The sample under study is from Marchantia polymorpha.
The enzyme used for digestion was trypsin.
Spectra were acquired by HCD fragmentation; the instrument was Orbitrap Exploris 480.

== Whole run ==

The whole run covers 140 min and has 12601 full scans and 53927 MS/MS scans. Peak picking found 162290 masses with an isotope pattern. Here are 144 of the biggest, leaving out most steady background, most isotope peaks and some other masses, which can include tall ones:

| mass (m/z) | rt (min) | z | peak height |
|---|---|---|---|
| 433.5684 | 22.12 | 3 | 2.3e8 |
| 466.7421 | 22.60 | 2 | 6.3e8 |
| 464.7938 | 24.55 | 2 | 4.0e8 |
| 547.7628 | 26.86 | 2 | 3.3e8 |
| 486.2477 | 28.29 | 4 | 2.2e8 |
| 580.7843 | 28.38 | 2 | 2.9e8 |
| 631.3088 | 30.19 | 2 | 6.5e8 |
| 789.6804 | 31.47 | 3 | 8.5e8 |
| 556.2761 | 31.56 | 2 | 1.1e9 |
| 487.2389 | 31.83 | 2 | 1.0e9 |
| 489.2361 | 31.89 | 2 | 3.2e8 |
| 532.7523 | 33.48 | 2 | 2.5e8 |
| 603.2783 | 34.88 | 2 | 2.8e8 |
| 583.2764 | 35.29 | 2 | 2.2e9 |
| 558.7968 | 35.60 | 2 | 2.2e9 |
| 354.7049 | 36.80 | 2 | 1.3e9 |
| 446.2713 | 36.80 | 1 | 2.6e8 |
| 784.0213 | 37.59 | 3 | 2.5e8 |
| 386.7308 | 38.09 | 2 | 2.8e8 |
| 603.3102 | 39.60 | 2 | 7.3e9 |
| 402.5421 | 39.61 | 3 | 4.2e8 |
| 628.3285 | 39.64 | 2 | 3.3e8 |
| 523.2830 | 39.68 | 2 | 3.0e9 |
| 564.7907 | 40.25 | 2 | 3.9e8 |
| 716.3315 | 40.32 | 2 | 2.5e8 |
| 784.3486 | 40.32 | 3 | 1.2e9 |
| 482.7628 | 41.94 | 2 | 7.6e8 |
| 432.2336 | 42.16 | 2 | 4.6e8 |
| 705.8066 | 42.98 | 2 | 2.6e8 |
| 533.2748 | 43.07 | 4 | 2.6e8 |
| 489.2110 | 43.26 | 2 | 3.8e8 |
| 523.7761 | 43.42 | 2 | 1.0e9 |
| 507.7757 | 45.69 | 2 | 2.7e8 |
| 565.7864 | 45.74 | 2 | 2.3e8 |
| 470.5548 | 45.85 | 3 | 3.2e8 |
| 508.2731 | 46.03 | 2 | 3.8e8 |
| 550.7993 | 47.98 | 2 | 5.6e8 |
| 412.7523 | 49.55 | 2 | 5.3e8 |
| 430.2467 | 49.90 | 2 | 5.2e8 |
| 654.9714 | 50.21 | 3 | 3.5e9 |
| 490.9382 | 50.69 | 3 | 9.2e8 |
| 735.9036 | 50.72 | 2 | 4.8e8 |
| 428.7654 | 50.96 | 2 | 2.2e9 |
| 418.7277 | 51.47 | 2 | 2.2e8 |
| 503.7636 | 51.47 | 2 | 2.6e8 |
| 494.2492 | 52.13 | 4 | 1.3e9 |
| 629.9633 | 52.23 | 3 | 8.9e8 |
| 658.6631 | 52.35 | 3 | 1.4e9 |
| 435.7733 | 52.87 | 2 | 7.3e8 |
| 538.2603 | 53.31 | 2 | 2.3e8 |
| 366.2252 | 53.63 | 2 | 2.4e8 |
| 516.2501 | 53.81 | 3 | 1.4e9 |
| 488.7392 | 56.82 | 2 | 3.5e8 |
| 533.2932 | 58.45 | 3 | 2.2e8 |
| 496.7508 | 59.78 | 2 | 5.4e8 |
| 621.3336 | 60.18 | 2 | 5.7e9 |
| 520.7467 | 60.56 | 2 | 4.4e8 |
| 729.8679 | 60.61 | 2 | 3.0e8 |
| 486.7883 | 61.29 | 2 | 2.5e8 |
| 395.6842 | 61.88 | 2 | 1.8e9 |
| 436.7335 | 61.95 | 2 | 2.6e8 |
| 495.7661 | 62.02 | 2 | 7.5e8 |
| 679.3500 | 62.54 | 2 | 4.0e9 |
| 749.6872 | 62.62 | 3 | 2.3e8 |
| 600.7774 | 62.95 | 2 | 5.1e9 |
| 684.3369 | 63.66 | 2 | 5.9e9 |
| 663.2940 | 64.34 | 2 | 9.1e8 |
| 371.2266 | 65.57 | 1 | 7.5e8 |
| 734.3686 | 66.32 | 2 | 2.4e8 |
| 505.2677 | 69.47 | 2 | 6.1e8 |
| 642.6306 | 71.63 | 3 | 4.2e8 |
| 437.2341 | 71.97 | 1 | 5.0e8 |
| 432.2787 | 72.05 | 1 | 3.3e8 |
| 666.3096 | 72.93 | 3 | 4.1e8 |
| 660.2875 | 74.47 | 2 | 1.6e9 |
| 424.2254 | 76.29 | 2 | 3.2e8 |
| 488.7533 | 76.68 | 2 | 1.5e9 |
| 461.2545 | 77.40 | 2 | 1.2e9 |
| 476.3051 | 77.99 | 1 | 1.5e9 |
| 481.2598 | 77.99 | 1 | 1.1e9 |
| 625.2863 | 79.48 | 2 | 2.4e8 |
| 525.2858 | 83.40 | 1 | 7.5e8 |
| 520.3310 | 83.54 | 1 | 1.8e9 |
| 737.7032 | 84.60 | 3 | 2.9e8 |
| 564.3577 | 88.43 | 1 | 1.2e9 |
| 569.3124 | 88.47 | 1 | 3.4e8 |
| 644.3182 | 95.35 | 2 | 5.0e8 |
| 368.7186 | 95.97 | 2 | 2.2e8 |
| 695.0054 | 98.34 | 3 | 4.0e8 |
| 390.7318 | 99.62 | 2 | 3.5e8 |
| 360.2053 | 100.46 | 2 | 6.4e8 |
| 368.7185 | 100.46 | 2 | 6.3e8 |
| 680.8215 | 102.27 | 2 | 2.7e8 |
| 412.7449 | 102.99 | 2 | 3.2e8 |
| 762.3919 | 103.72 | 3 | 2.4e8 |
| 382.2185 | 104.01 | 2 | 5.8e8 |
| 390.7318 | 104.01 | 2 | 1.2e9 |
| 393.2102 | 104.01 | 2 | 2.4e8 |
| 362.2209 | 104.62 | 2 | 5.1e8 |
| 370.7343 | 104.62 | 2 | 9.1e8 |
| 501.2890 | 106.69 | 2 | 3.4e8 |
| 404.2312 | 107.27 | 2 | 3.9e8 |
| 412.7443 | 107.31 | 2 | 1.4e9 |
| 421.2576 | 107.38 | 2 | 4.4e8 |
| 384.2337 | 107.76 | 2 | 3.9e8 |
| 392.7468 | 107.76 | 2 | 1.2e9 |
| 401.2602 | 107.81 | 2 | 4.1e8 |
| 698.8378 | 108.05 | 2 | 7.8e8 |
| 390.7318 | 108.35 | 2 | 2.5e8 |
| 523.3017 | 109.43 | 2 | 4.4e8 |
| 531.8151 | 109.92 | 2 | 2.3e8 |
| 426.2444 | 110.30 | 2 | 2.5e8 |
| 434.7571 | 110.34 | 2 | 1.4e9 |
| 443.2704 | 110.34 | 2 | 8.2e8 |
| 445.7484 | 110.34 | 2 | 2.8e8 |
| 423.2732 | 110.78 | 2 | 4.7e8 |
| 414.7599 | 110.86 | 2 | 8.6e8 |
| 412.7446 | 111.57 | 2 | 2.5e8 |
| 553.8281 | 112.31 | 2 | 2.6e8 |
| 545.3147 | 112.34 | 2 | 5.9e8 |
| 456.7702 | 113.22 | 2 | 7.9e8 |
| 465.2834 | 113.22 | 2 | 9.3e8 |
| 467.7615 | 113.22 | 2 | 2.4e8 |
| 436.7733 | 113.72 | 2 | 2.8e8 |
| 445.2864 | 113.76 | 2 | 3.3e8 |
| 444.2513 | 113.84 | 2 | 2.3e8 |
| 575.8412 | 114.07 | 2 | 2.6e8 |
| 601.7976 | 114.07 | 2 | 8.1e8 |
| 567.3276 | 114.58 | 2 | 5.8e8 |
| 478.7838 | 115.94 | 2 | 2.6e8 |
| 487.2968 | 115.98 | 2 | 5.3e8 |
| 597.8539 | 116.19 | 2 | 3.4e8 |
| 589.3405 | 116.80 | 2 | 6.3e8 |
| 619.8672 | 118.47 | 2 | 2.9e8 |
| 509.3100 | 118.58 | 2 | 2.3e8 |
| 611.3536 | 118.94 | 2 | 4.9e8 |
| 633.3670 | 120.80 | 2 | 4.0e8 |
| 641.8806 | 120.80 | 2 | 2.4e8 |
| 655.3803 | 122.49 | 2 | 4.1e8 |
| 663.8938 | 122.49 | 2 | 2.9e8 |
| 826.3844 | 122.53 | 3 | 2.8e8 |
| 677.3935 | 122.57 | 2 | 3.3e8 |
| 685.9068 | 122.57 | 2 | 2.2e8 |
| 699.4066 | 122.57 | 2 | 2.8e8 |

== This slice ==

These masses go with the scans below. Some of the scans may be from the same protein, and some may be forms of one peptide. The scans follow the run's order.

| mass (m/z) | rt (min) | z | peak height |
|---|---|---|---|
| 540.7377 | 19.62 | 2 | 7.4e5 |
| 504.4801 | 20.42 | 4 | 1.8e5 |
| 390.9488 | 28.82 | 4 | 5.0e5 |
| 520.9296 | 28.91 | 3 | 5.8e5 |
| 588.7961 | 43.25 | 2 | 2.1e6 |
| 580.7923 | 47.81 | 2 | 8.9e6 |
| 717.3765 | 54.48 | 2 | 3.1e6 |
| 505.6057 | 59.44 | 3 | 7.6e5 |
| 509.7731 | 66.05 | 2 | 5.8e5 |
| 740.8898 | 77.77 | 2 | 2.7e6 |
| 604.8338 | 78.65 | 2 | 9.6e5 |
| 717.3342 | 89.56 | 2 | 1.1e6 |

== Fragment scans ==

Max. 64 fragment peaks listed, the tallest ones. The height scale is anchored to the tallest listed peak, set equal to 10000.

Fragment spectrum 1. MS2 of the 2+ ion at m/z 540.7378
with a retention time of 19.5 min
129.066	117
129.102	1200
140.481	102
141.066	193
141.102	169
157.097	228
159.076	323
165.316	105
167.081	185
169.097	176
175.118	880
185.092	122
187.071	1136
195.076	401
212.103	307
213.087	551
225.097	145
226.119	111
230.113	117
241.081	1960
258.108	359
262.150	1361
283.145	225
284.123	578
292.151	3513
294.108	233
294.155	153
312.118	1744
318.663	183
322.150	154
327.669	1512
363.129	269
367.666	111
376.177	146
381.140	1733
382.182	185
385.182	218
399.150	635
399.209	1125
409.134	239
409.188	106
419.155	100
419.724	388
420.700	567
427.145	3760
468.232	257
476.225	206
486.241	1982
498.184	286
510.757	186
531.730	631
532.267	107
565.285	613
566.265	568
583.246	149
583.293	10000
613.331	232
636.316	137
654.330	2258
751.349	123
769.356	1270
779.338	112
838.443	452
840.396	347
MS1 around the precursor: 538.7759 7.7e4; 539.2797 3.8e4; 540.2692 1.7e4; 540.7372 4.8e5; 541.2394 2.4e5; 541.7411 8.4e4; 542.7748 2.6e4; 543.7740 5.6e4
Best candidate: [Gln->pyro-Glu]-QEADAPSHSR
Reliability: 0.99
Peak annotations: y5 at 583.293, b4 at 427.145, y5^2+ at 292.151, y6 at 654.330, y4 at 486.241, b2 at 241.081, b3 at 312.118, y6^2+ at 327.669, y2 at 262.150, y7 at 769.356, internal-AD at 187.071, y3 at 399.209, y1 at 175.118, a4 at 399.150, precursor-H2O^2+ at 531.730, y5-H2O at 565.285, a3 at 284.123, y5-NH3 at 566.265, y8^2+ at 420.700, a2 at 213.087, internal-ADA at 258.108, y8 at 840.396, internal-AD-CO at 159.076, b5 at 498.184, y4-H2O at 468.232, b4-H2O at 409.134, b3-H2O at 294.108, internal-PS-CO at 157.097, y5-H2O^2+ at 283.145, y7^2+ at 385.182, internal-PS-H2O at 167.081, y3-NH3 at 382.182, y6-H2O^2+ at 318.663, internal-AP at 169.097, internal-AP-CO at 141.102, internal-PSH at 322.150, y7-H2O^2+ at 376.177, internal-SH at 225.097, y6-H2O at 636.316, y7-H2O at 751.349, internal-PS at 185.092

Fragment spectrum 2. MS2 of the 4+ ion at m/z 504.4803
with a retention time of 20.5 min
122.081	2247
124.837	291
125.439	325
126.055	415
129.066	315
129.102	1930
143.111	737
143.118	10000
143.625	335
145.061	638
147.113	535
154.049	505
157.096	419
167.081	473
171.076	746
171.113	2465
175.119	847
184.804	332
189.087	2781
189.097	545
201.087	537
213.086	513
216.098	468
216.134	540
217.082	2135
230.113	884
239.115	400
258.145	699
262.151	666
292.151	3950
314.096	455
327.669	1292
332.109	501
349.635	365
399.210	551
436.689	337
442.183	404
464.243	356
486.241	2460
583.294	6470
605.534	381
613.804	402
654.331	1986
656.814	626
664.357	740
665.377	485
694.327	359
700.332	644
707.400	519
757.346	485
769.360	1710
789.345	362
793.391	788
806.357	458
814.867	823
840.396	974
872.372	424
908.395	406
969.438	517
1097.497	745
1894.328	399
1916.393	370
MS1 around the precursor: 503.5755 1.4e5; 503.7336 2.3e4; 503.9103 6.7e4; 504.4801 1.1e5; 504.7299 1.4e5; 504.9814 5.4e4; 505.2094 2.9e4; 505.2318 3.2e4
Relative to scan 1, this peptide measures about 934.43 Da heavier. The peaks in common include scan 1's y3, y4, y5, y5^2+, y6, y6^2+, y7 and y8.
Best candidate: GLSEDNSSKQEADAPSHSR
Reliability: 0.99
Peak annotations: a2 at 143.118, y5 at 583.294, y5^2+ at 292.151, internal-SE-CO at 189.087, b2 at 171.113, y4 at 486.241, internal-SE at 217.082, y6 at 654.331, y7 at 769.360, y6^2+ at 327.669, y8 at 840.396, y1 at 175.119, y15^2+ at 814.867, y10 at 1097.497, b3 at 258.145, y2 at 262.151, y13^2+ at 700.332, y12^2+ at 656.814, y3 at 399.210, internal-SK at 216.134, internal-EA at 201.087, y9 at 969.438, internal-SED at 332.109, y14^2+ at 757.346, y15-NH3^2+ at 806.357, internal-SED-H2O at 314.096

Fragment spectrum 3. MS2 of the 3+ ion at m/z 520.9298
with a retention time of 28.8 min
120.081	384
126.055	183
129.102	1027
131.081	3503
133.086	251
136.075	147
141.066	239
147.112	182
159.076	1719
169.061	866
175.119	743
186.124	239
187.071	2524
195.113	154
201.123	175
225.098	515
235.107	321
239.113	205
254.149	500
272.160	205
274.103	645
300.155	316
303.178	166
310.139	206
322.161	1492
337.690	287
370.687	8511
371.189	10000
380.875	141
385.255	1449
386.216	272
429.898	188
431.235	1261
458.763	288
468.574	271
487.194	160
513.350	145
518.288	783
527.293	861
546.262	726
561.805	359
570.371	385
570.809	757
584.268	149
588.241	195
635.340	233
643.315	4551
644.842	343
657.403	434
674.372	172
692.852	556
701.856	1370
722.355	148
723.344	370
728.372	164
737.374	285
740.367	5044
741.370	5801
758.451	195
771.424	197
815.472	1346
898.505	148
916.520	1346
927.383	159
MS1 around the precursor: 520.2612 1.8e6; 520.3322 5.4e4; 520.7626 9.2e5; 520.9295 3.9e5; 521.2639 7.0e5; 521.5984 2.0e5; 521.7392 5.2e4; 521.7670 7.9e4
Best candidate: SADFSHTGTSGKPLR
Reliability: 0.99
Peak annotations: a2 at 131.081, b2 at 159.076, y3 at 385.255, y13^2+ at 701.856, y8 at 815.472, y9 at 916.520, y10^2+ at 527.293, y10-H2O^2+ at 518.288, y11^2+ at 570.809, y1 at 175.119, b3 at 274.103, y13-H2O^2+ at 692.852, y6 at 657.403, y5 at 570.371, imm(F) at 120.081, y11-H2O^2+ at 561.805, y9^2+ at 458.763, y14^2+ at 737.374, b2-H2O at 141.066, y12-H2O^2+ at 635.340, y7 at 758.451, y12^3+ at 429.898, y14-H2O^2+ at 728.372, internal-DFSH at 487.194, y9-H2O at 898.505, y4 at 513.350

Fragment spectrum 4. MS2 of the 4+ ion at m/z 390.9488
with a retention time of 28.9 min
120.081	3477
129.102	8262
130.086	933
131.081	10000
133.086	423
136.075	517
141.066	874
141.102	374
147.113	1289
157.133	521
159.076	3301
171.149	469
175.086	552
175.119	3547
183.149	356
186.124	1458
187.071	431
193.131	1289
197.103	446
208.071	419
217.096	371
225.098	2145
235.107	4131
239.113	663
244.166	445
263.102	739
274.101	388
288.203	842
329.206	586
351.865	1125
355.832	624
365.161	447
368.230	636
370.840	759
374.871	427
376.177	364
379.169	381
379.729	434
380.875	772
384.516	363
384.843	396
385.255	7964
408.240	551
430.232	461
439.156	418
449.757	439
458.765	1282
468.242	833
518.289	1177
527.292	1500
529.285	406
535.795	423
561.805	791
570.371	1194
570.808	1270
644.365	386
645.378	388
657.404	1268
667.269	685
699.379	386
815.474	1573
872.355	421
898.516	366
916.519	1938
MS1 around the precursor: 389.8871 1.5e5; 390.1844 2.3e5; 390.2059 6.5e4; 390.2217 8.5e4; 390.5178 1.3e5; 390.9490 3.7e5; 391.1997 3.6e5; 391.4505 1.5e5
The same neutral mass as scan 3, in a different charge state and at about the same time. The peaks in common include scan 3's y3, y5, y6, y8, y9, y9^2+, y10^2+ and y11^2+.
Best candidate: SADFSHTGTSGKPLR
Reliability: 0.99
Peak annotations: a2 at 131.081, y3 at 385.255, internal-FS at 235.107, y1 at 175.119, imm(F) at 120.081, b2 at 159.076, internal-SH at 225.098, y9 at 916.519, y8 at 815.474, y10^2+ at 527.292, internal-GK at 186.124, y3^2+ at 193.131, y9^2+ at 458.765, y11^2+ at 570.808, y6 at 657.404, y5 at 570.371, y10-H2O^2+ at 518.289, y10^3+ at 351.865, b2-H2O at 141.066, y2 at 288.203, y13^3+ at 468.242, y11-H2O^2+ at 561.805, y11^3+ at 380.875, internal-DF at 263.102, internal-HT at 239.113, y3-NH3 at 368.230, y6^2+ at 329.206, y8^2+ at 408.240, internal-SH-CO at 197.103, y9-H2O^2+ at 449.757, y7^2+ at 379.729, internal-AD at 187.071, b3 at 274.101, internal-FS-H2O at 217.096, y9-H2O at 898.516

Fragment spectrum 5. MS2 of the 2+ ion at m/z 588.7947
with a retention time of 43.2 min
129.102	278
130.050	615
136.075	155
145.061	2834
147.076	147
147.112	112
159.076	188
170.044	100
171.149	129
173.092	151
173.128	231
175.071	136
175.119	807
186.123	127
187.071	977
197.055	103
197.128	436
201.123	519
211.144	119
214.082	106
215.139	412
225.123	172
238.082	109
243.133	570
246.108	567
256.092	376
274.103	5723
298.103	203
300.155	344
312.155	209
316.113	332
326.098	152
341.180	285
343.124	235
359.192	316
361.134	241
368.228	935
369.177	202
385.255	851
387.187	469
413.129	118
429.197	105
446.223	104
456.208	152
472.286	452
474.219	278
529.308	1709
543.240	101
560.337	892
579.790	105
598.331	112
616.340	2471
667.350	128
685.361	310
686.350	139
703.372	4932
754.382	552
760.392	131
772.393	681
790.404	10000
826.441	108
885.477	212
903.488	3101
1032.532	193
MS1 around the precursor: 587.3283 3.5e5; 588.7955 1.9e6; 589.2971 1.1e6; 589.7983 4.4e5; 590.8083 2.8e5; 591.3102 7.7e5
Best candidate: SGELSSSGSPLR
Reliability: 0.99
Peak annotations: y8 at 790.404, b3 at 274.103, y7 at 703.372, y9 at 903.488, b2 at 145.061, y6 at 616.340, y5 at 529.308, internal-GE at 187.071, y3-NH3 at 368.228, y3 at 385.255, y1 at 175.119, y8-H2O at 772.393, internal-EL at 243.133, a3 at 246.108, internal-LS at 201.123, b4 at 387.187, y4 at 472.286, internal-EL-CO at 215.139, b3-H2O at 256.092, internal-GEL at 300.155, a4 at 359.192, y7-H2O at 685.361, b5 at 474.219, internal-LS-CO at 173.128, y9-H2O at 885.477, b4-H2O at 369.177, y10 at 1032.532, internal-GE-CO at 159.076, internal-EL-H2O at 225.123, b5-H2O at 456.208, internal-SS-CO at 147.076, y7-NH3 at 686.350, internal-SS at 175.071, internal-PL at 211.144, y6-H2O at 598.331, precursor-H2O^2+ at 579.790, a5 at 446.223, b6-H2O at 543.240

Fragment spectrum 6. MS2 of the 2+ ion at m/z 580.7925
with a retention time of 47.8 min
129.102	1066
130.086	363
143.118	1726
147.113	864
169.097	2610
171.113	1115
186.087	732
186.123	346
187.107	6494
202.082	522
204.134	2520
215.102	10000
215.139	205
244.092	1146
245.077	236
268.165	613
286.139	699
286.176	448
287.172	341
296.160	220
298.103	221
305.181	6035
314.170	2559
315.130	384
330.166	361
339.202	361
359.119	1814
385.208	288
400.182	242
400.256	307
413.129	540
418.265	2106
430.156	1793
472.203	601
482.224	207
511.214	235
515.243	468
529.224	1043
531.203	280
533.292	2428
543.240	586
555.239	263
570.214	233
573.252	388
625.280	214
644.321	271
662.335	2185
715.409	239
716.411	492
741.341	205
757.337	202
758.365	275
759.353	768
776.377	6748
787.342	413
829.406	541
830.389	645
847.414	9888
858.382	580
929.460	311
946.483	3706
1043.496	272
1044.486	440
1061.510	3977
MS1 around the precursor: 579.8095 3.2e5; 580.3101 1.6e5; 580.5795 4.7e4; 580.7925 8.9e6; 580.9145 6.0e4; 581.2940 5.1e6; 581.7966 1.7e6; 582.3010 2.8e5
Best candidate: VDVANEDITGK
Reliability: 0.99
Peak annotations: b2 at 215.102, y8 at 847.414, y7 at 776.377, a2 at 187.107, y3 at 305.181, y10 at 1061.510, y9 at 946.483, b3 at 314.170, y2 at 204.134, y5 at 533.292, y6 at 662.335, y4 at 418.265, internal-NED at 359.119, internal-ANED at 430.156, internal-VA-CO at 143.118, internal-NE at 244.092, internal-VA at 171.113, y1-H2O at 129.102, y1 at 147.113, y7-NH3 at 759.353, internal-AN at 186.087, internal-DVA at 286.139, y8-NH3 at 830.389, internal-NEDI at 472.203, y8-H2O at 829.406, a3 at 286.176, y10-NH3 at 1044.486, internal-ANE at 315.130, y1-NH3 at 130.086, internal-DIT at 330.166, y2-H2O at 186.123, y3-H2O at 287.172, y9-NH3 at 929.460, y4-H2O at 400.256, b4 at 385.208, y7-H2O at 758.365, y10-H2O at 1043.496, y6-H2O at 644.321, internal-DVAN at 400.182, internal-ED at 245.077, b3-H2O at 296.160, b5-NH3 at 482.224, internal-IT at 215.139

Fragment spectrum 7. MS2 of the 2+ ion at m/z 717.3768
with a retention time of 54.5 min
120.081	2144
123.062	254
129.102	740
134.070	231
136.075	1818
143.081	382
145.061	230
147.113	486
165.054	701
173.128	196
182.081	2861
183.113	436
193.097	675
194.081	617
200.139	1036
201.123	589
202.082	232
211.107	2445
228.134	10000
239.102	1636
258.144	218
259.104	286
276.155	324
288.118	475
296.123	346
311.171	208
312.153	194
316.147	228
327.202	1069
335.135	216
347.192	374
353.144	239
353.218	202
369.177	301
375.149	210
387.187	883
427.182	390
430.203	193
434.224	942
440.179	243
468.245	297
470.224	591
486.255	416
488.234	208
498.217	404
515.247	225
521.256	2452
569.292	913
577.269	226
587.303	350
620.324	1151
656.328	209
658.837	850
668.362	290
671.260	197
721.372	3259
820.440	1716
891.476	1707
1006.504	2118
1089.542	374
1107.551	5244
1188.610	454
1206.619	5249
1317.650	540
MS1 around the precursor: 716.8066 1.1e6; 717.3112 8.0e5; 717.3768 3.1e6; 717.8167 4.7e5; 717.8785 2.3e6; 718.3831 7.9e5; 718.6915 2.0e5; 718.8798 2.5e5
Best candidate: VQVTDAVTVSSAEK
Reliability: 0.99
Peak annotations: b2 at 228.134, y12 at 1206.619, y11 at 1107.551, y7 at 721.372, y5 at 521.256, b2-NH3 at 211.107, y10 at 1006.504, y8 at 820.440, y9 at 891.476, y6 at 620.324, b3 at 327.202, a2 at 200.139, y4 at 434.224, internal-VTDA at 387.187, y13-H2O^2+ at 658.837, y1-H2O at 129.102, internal-VT at 201.123, y13-NH3 at 1317.650, y1 at 147.113, internal-TDA at 288.118, y12-H2O at 1188.610, internal-VT-H2O at 183.113, y11-H2O at 1089.542, y3 at 347.192, y2 at 276.155, internal-VTD at 316.147, y2-H2O at 258.144, internal-SSAE at 375.149, internal-VT-CO at 173.128

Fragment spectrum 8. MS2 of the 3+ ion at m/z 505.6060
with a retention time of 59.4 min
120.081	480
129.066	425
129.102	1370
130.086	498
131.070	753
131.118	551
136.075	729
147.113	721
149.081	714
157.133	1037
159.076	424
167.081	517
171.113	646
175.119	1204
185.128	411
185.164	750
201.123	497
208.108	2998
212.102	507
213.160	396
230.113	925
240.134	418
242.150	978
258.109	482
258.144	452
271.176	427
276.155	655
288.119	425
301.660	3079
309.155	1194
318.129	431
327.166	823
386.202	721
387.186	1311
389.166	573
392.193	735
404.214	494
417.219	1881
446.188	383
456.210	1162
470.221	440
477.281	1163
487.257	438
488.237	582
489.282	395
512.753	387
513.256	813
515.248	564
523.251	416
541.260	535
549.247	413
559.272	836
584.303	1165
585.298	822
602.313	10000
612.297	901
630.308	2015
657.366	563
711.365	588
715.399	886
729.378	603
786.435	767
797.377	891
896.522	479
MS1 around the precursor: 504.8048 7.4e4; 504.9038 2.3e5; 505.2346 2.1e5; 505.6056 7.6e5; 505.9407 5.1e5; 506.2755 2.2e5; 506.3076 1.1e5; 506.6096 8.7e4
Best candidate: LQTTDAVAIPTQEK
Reliability: 0.99
Peak annotations: y5 at 602.313, y5^2+ at 301.660, b6 at 630.308, y1-H2O at 129.102, y3-NH3 at 387.186, internal-PTQ-H2O at 309.155, y5-H2O at 584.303, internal-PTQE at 456.210, internal-AI-CO at 157.133, b2 at 242.150, internal-QT at 230.113, b6-H2O at 612.297, y6 at 715.399, b5 at 559.272, internal-PTQ at 327.166, y7 at 786.435, y3-H2O at 386.202, y1 at 147.113, y2 at 276.155, internal-AV at 171.113, b7 at 729.378, b7-H2O at 711.365, y4-NH3 at 488.237, internal-TTDA at 389.166, b5-H2O at 541.260, internal-QT-H2O at 212.102, y1-NH3 at 130.086, y3 at 404.214, internal-QE at 258.109, y2-H2O at 258.144, internal-TTD at 318.129, internal-TDA at 288.119, internal-AI at 185.128, internal-QTTD at 446.188

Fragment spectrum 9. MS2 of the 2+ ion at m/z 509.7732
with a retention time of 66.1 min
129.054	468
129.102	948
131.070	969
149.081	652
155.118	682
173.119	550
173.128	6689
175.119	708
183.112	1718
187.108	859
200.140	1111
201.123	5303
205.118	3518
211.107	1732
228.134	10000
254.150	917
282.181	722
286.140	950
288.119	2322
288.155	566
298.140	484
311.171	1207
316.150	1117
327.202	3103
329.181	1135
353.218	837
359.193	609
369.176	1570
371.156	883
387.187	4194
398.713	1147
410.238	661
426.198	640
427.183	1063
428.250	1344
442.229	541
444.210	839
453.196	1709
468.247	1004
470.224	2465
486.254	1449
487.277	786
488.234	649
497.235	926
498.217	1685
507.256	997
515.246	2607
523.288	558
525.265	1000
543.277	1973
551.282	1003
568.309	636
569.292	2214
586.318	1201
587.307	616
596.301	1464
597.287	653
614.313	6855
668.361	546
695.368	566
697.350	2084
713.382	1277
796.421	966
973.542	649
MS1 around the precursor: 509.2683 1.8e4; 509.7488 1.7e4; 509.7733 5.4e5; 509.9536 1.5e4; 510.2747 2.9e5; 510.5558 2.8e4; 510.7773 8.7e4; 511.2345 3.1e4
Relative to scan 7, this peptide measures about 415.21 Da lighter. Shared peaks include that scan's b2 and b3. Shifted by that mass: that scan's y6 to 205.118 (y2 here).
Best candidate: VQVTDAVTVS
Reliability: 0.99
Peak annotations: b2 at 228.134, b6 at 614.313, internal-VTDA at 387.187, y2 at 205.118, b3 at 327.202, internal-TDA at 288.119, b5 at 543.277, b2-NH3 at 211.107, b6-H2O at 596.301, b4 at 428.250, b7 at 713.382, internal-QVT-H2O at 311.171, a6 at 586.318, internal-QVT at 329.181, internal-VTD at 316.150, a2 at 200.140, b5-H2O at 525.265, b8-H2O at 796.421, internal-DAV at 286.140, y2-H2O at 187.108, internal-QVTD at 444.210, b4-H2O at 410.238, b6-NH3 at 597.287, y3-H2O at 288.155, b7-H2O at 695.368, internal-VTD-H2O at 298.140

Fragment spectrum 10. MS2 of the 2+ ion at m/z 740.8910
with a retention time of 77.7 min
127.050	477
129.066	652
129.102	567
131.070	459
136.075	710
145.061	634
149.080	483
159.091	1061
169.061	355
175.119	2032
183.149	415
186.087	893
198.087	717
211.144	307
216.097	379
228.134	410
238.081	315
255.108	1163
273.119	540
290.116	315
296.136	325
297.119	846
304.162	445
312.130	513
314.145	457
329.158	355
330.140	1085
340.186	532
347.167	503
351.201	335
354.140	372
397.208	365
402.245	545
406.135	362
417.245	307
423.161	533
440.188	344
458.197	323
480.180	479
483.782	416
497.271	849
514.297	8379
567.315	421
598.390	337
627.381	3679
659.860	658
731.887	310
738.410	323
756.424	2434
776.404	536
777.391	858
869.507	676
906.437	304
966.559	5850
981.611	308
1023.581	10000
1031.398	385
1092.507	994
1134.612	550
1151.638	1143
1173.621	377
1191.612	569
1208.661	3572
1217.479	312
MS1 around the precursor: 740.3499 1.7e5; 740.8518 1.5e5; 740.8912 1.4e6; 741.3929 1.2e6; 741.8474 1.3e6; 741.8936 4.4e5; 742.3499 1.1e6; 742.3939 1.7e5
Best candidate: GSQGQGPLEIPLER
Reliability: 0.99
Peak annotations: y9 at 1023.581, y4 at 514.297, y8 at 966.559, y5 at 627.381, y11 at 1208.661, y6 at 756.424, y1 at 175.119, b3-H2O at 255.108, y10 at 1151.638, b4 at 330.140, internal-QG at 186.087, y4-NH3 at 497.271, internal-SQ-H2O at 198.087, y7 at 869.507, y12-H2O^2+ at 659.860, b2 at 145.061, y10-NH3 at 1134.612, b3 at 273.119, internal-PLE at 340.186, b4-H2O at 312.130, b2-H2O at 127.050, internal-QGQ at 314.145, y2 at 304.162, y10-H2O^2+ at 567.315, y8^2+ at 483.782, internal-PL-CO at 183.149, internal-SQ at 216.097, internal-GPLE at 397.208, b5-H2O at 440.188, b5 at 458.197, y6-H2O at 738.410, precursor-H2O^2+ at 731.887, internal-PL at 211.144, y3 at 417.245

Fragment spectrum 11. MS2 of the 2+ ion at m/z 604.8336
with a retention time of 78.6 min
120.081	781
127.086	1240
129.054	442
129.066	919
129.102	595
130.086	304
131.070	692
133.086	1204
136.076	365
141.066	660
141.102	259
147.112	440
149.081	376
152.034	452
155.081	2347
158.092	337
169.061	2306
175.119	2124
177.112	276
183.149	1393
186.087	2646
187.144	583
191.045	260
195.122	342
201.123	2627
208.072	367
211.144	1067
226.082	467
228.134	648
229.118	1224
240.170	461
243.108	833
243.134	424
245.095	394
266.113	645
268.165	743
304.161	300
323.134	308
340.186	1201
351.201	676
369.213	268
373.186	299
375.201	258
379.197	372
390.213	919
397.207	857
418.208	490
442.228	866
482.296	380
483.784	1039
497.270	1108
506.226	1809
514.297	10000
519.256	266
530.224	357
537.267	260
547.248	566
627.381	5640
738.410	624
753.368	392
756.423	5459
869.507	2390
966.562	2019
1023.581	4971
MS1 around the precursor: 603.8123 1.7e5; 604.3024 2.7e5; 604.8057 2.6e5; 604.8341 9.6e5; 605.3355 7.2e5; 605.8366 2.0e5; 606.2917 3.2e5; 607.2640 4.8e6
Relative to scan 10, the neutral mass is about 272.11 Da lighter. Shared peaks include scan 10's y2, y4, y5, y6, y7, y8, y8^2+ and y9. Shifted by that mass: scan 10's b5 to 186.087 (b2 here).
Best candidate: GQGPLEIPLER
Reliability: 0.99
Peak annotations: y4 at 514.297, y5 at 627.381, y6 at 756.423, y9 at 1023.581, b2 at 186.087, y7 at 869.507, internal-GP at 155.081, b2-NH3 at 169.061, y1 at 175.119, y8 at 966.562, internal-PL-CO at 183.149, internal-GP-CO at 127.086, internal-PLE at 340.186, y4-NH3 at 497.270, internal-PL at 211.144, y8^2+ at 483.784, internal-GPLE at 397.207, b3 at 243.108, internal-GPL at 268.165, y6-H2O at 738.410, b3-NH3 at 226.082, internal-LE at 243.134, a2 at 158.092, b4-NH3 at 323.134, y2 at 304.161

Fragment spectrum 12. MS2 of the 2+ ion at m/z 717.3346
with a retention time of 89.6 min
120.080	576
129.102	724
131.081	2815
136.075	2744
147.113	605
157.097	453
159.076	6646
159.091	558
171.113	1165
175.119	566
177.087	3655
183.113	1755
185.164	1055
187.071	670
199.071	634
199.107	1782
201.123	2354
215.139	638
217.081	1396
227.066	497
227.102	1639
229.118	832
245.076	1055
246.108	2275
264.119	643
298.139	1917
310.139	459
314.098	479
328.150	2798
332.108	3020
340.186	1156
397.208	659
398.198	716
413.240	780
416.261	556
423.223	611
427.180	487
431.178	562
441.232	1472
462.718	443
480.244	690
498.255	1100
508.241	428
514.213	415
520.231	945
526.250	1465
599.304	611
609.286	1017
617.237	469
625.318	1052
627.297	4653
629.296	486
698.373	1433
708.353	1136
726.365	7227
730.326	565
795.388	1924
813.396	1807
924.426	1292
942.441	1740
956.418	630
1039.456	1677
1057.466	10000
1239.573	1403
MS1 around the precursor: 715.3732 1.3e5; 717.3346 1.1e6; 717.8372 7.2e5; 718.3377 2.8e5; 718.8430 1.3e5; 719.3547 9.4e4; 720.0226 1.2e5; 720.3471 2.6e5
Best candidate: TPELGEVSEDLSAS
Reliability: 0.99
Peak annotations: b10 at 1057.466, b7 at 726.365, y2-H2O at 159.076, b6 at 627.297, y2 at 177.087, internal-SED at 332.108, b3 at 328.150, internal-LS at 201.123, y3-H2O at 246.108, b8-H2O at 795.388, b8 at 813.396, b2 at 199.107, internal-LS-H2O at 183.113, b9 at 942.441, b10-H2O at 1039.456, internal-PE at 227.102, b4 at 441.232, internal-PELGE at 526.250, a7 at 698.373, b12-H2O at 1239.573, internal-SE at 217.081, b9-H2O at 924.426, a2 at 171.113, internal-PEL at 340.186, b7-H2O at 708.353, b5 at 498.255, internal-ED at 245.076, internal-PELGEV at 625.318, b6-H2O at 609.286, internal-EV at 229.118, a4 at 413.240, b5-H2O at 480.244, internal-GE at 187.071, internal-PELG at 397.208, y3 at 264.119, internal-SE-H2O at 199.071, b4-H2O at 423.223, a6 at 599.304, internal-VSED at 431.178, internal-ED-H2O at 227.066, internal-SED-H2O at 314.098, b3-H2O at 310.139

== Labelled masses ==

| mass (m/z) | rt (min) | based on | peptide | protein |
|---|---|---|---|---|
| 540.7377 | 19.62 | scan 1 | [Gln->pyro-Glu]-QEADAPSHSR | C2H2-type domain-containing protein (A0A176WEI8) |
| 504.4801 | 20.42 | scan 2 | GLSEDNSSKQEADAPSHSR | C2H2-type domain-containing protein (A0A176WEI8) |
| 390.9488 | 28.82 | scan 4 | SADFSHTGTSGKPLR | C2H2-type domain-containing protein (A0A176WEI8) |
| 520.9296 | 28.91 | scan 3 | SADFSHTGTSGKPLR | C2H2-type domain-containing protein (A0A176WEI8) |
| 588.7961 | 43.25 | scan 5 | SGELSSSGSPLR | C2H2-type domain-containing protein (A0A176WEI8) |
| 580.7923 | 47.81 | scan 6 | VDVANEDITGK | C2H2-type domain-containing protein (A0A176WEI8) |
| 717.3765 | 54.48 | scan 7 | VQVTDAVTVSSAEK | C2H2-type domain-containing protein (A0A176WEI8) |
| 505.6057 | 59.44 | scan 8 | LQTTDAVAIPTQEK | C2H2-type domain-containing protein (A0A176WEI8) |
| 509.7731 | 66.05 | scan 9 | VQVTDAVTVS | C2H2-type domain-containing protein (A0A176WEI8) |
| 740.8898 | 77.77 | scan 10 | GSQGQGPLEIPLER | C2H2-type domain-containing protein (A0A176WEI8) |
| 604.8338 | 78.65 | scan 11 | GQGPLEIPLER | C2H2-type domain-containing protein (A0A176WEI8) |
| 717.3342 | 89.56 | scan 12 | TPELGEVSEDLSAS | C2H2-type domain-containing protein (A0A176WEI8) |

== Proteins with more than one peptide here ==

- Scans 1, 2, 3, 4, 5, 6, 7, 8, 9, 10, 11 and 12: 11 peptides of C2H2-type domain-containing protein (AXG93_2294s1380, A0A176WEI8). These scans cover residues 449-460, 489-503, 533-546, 603-613, 624-637, 666-679 and 713-745 of its 1153 residues.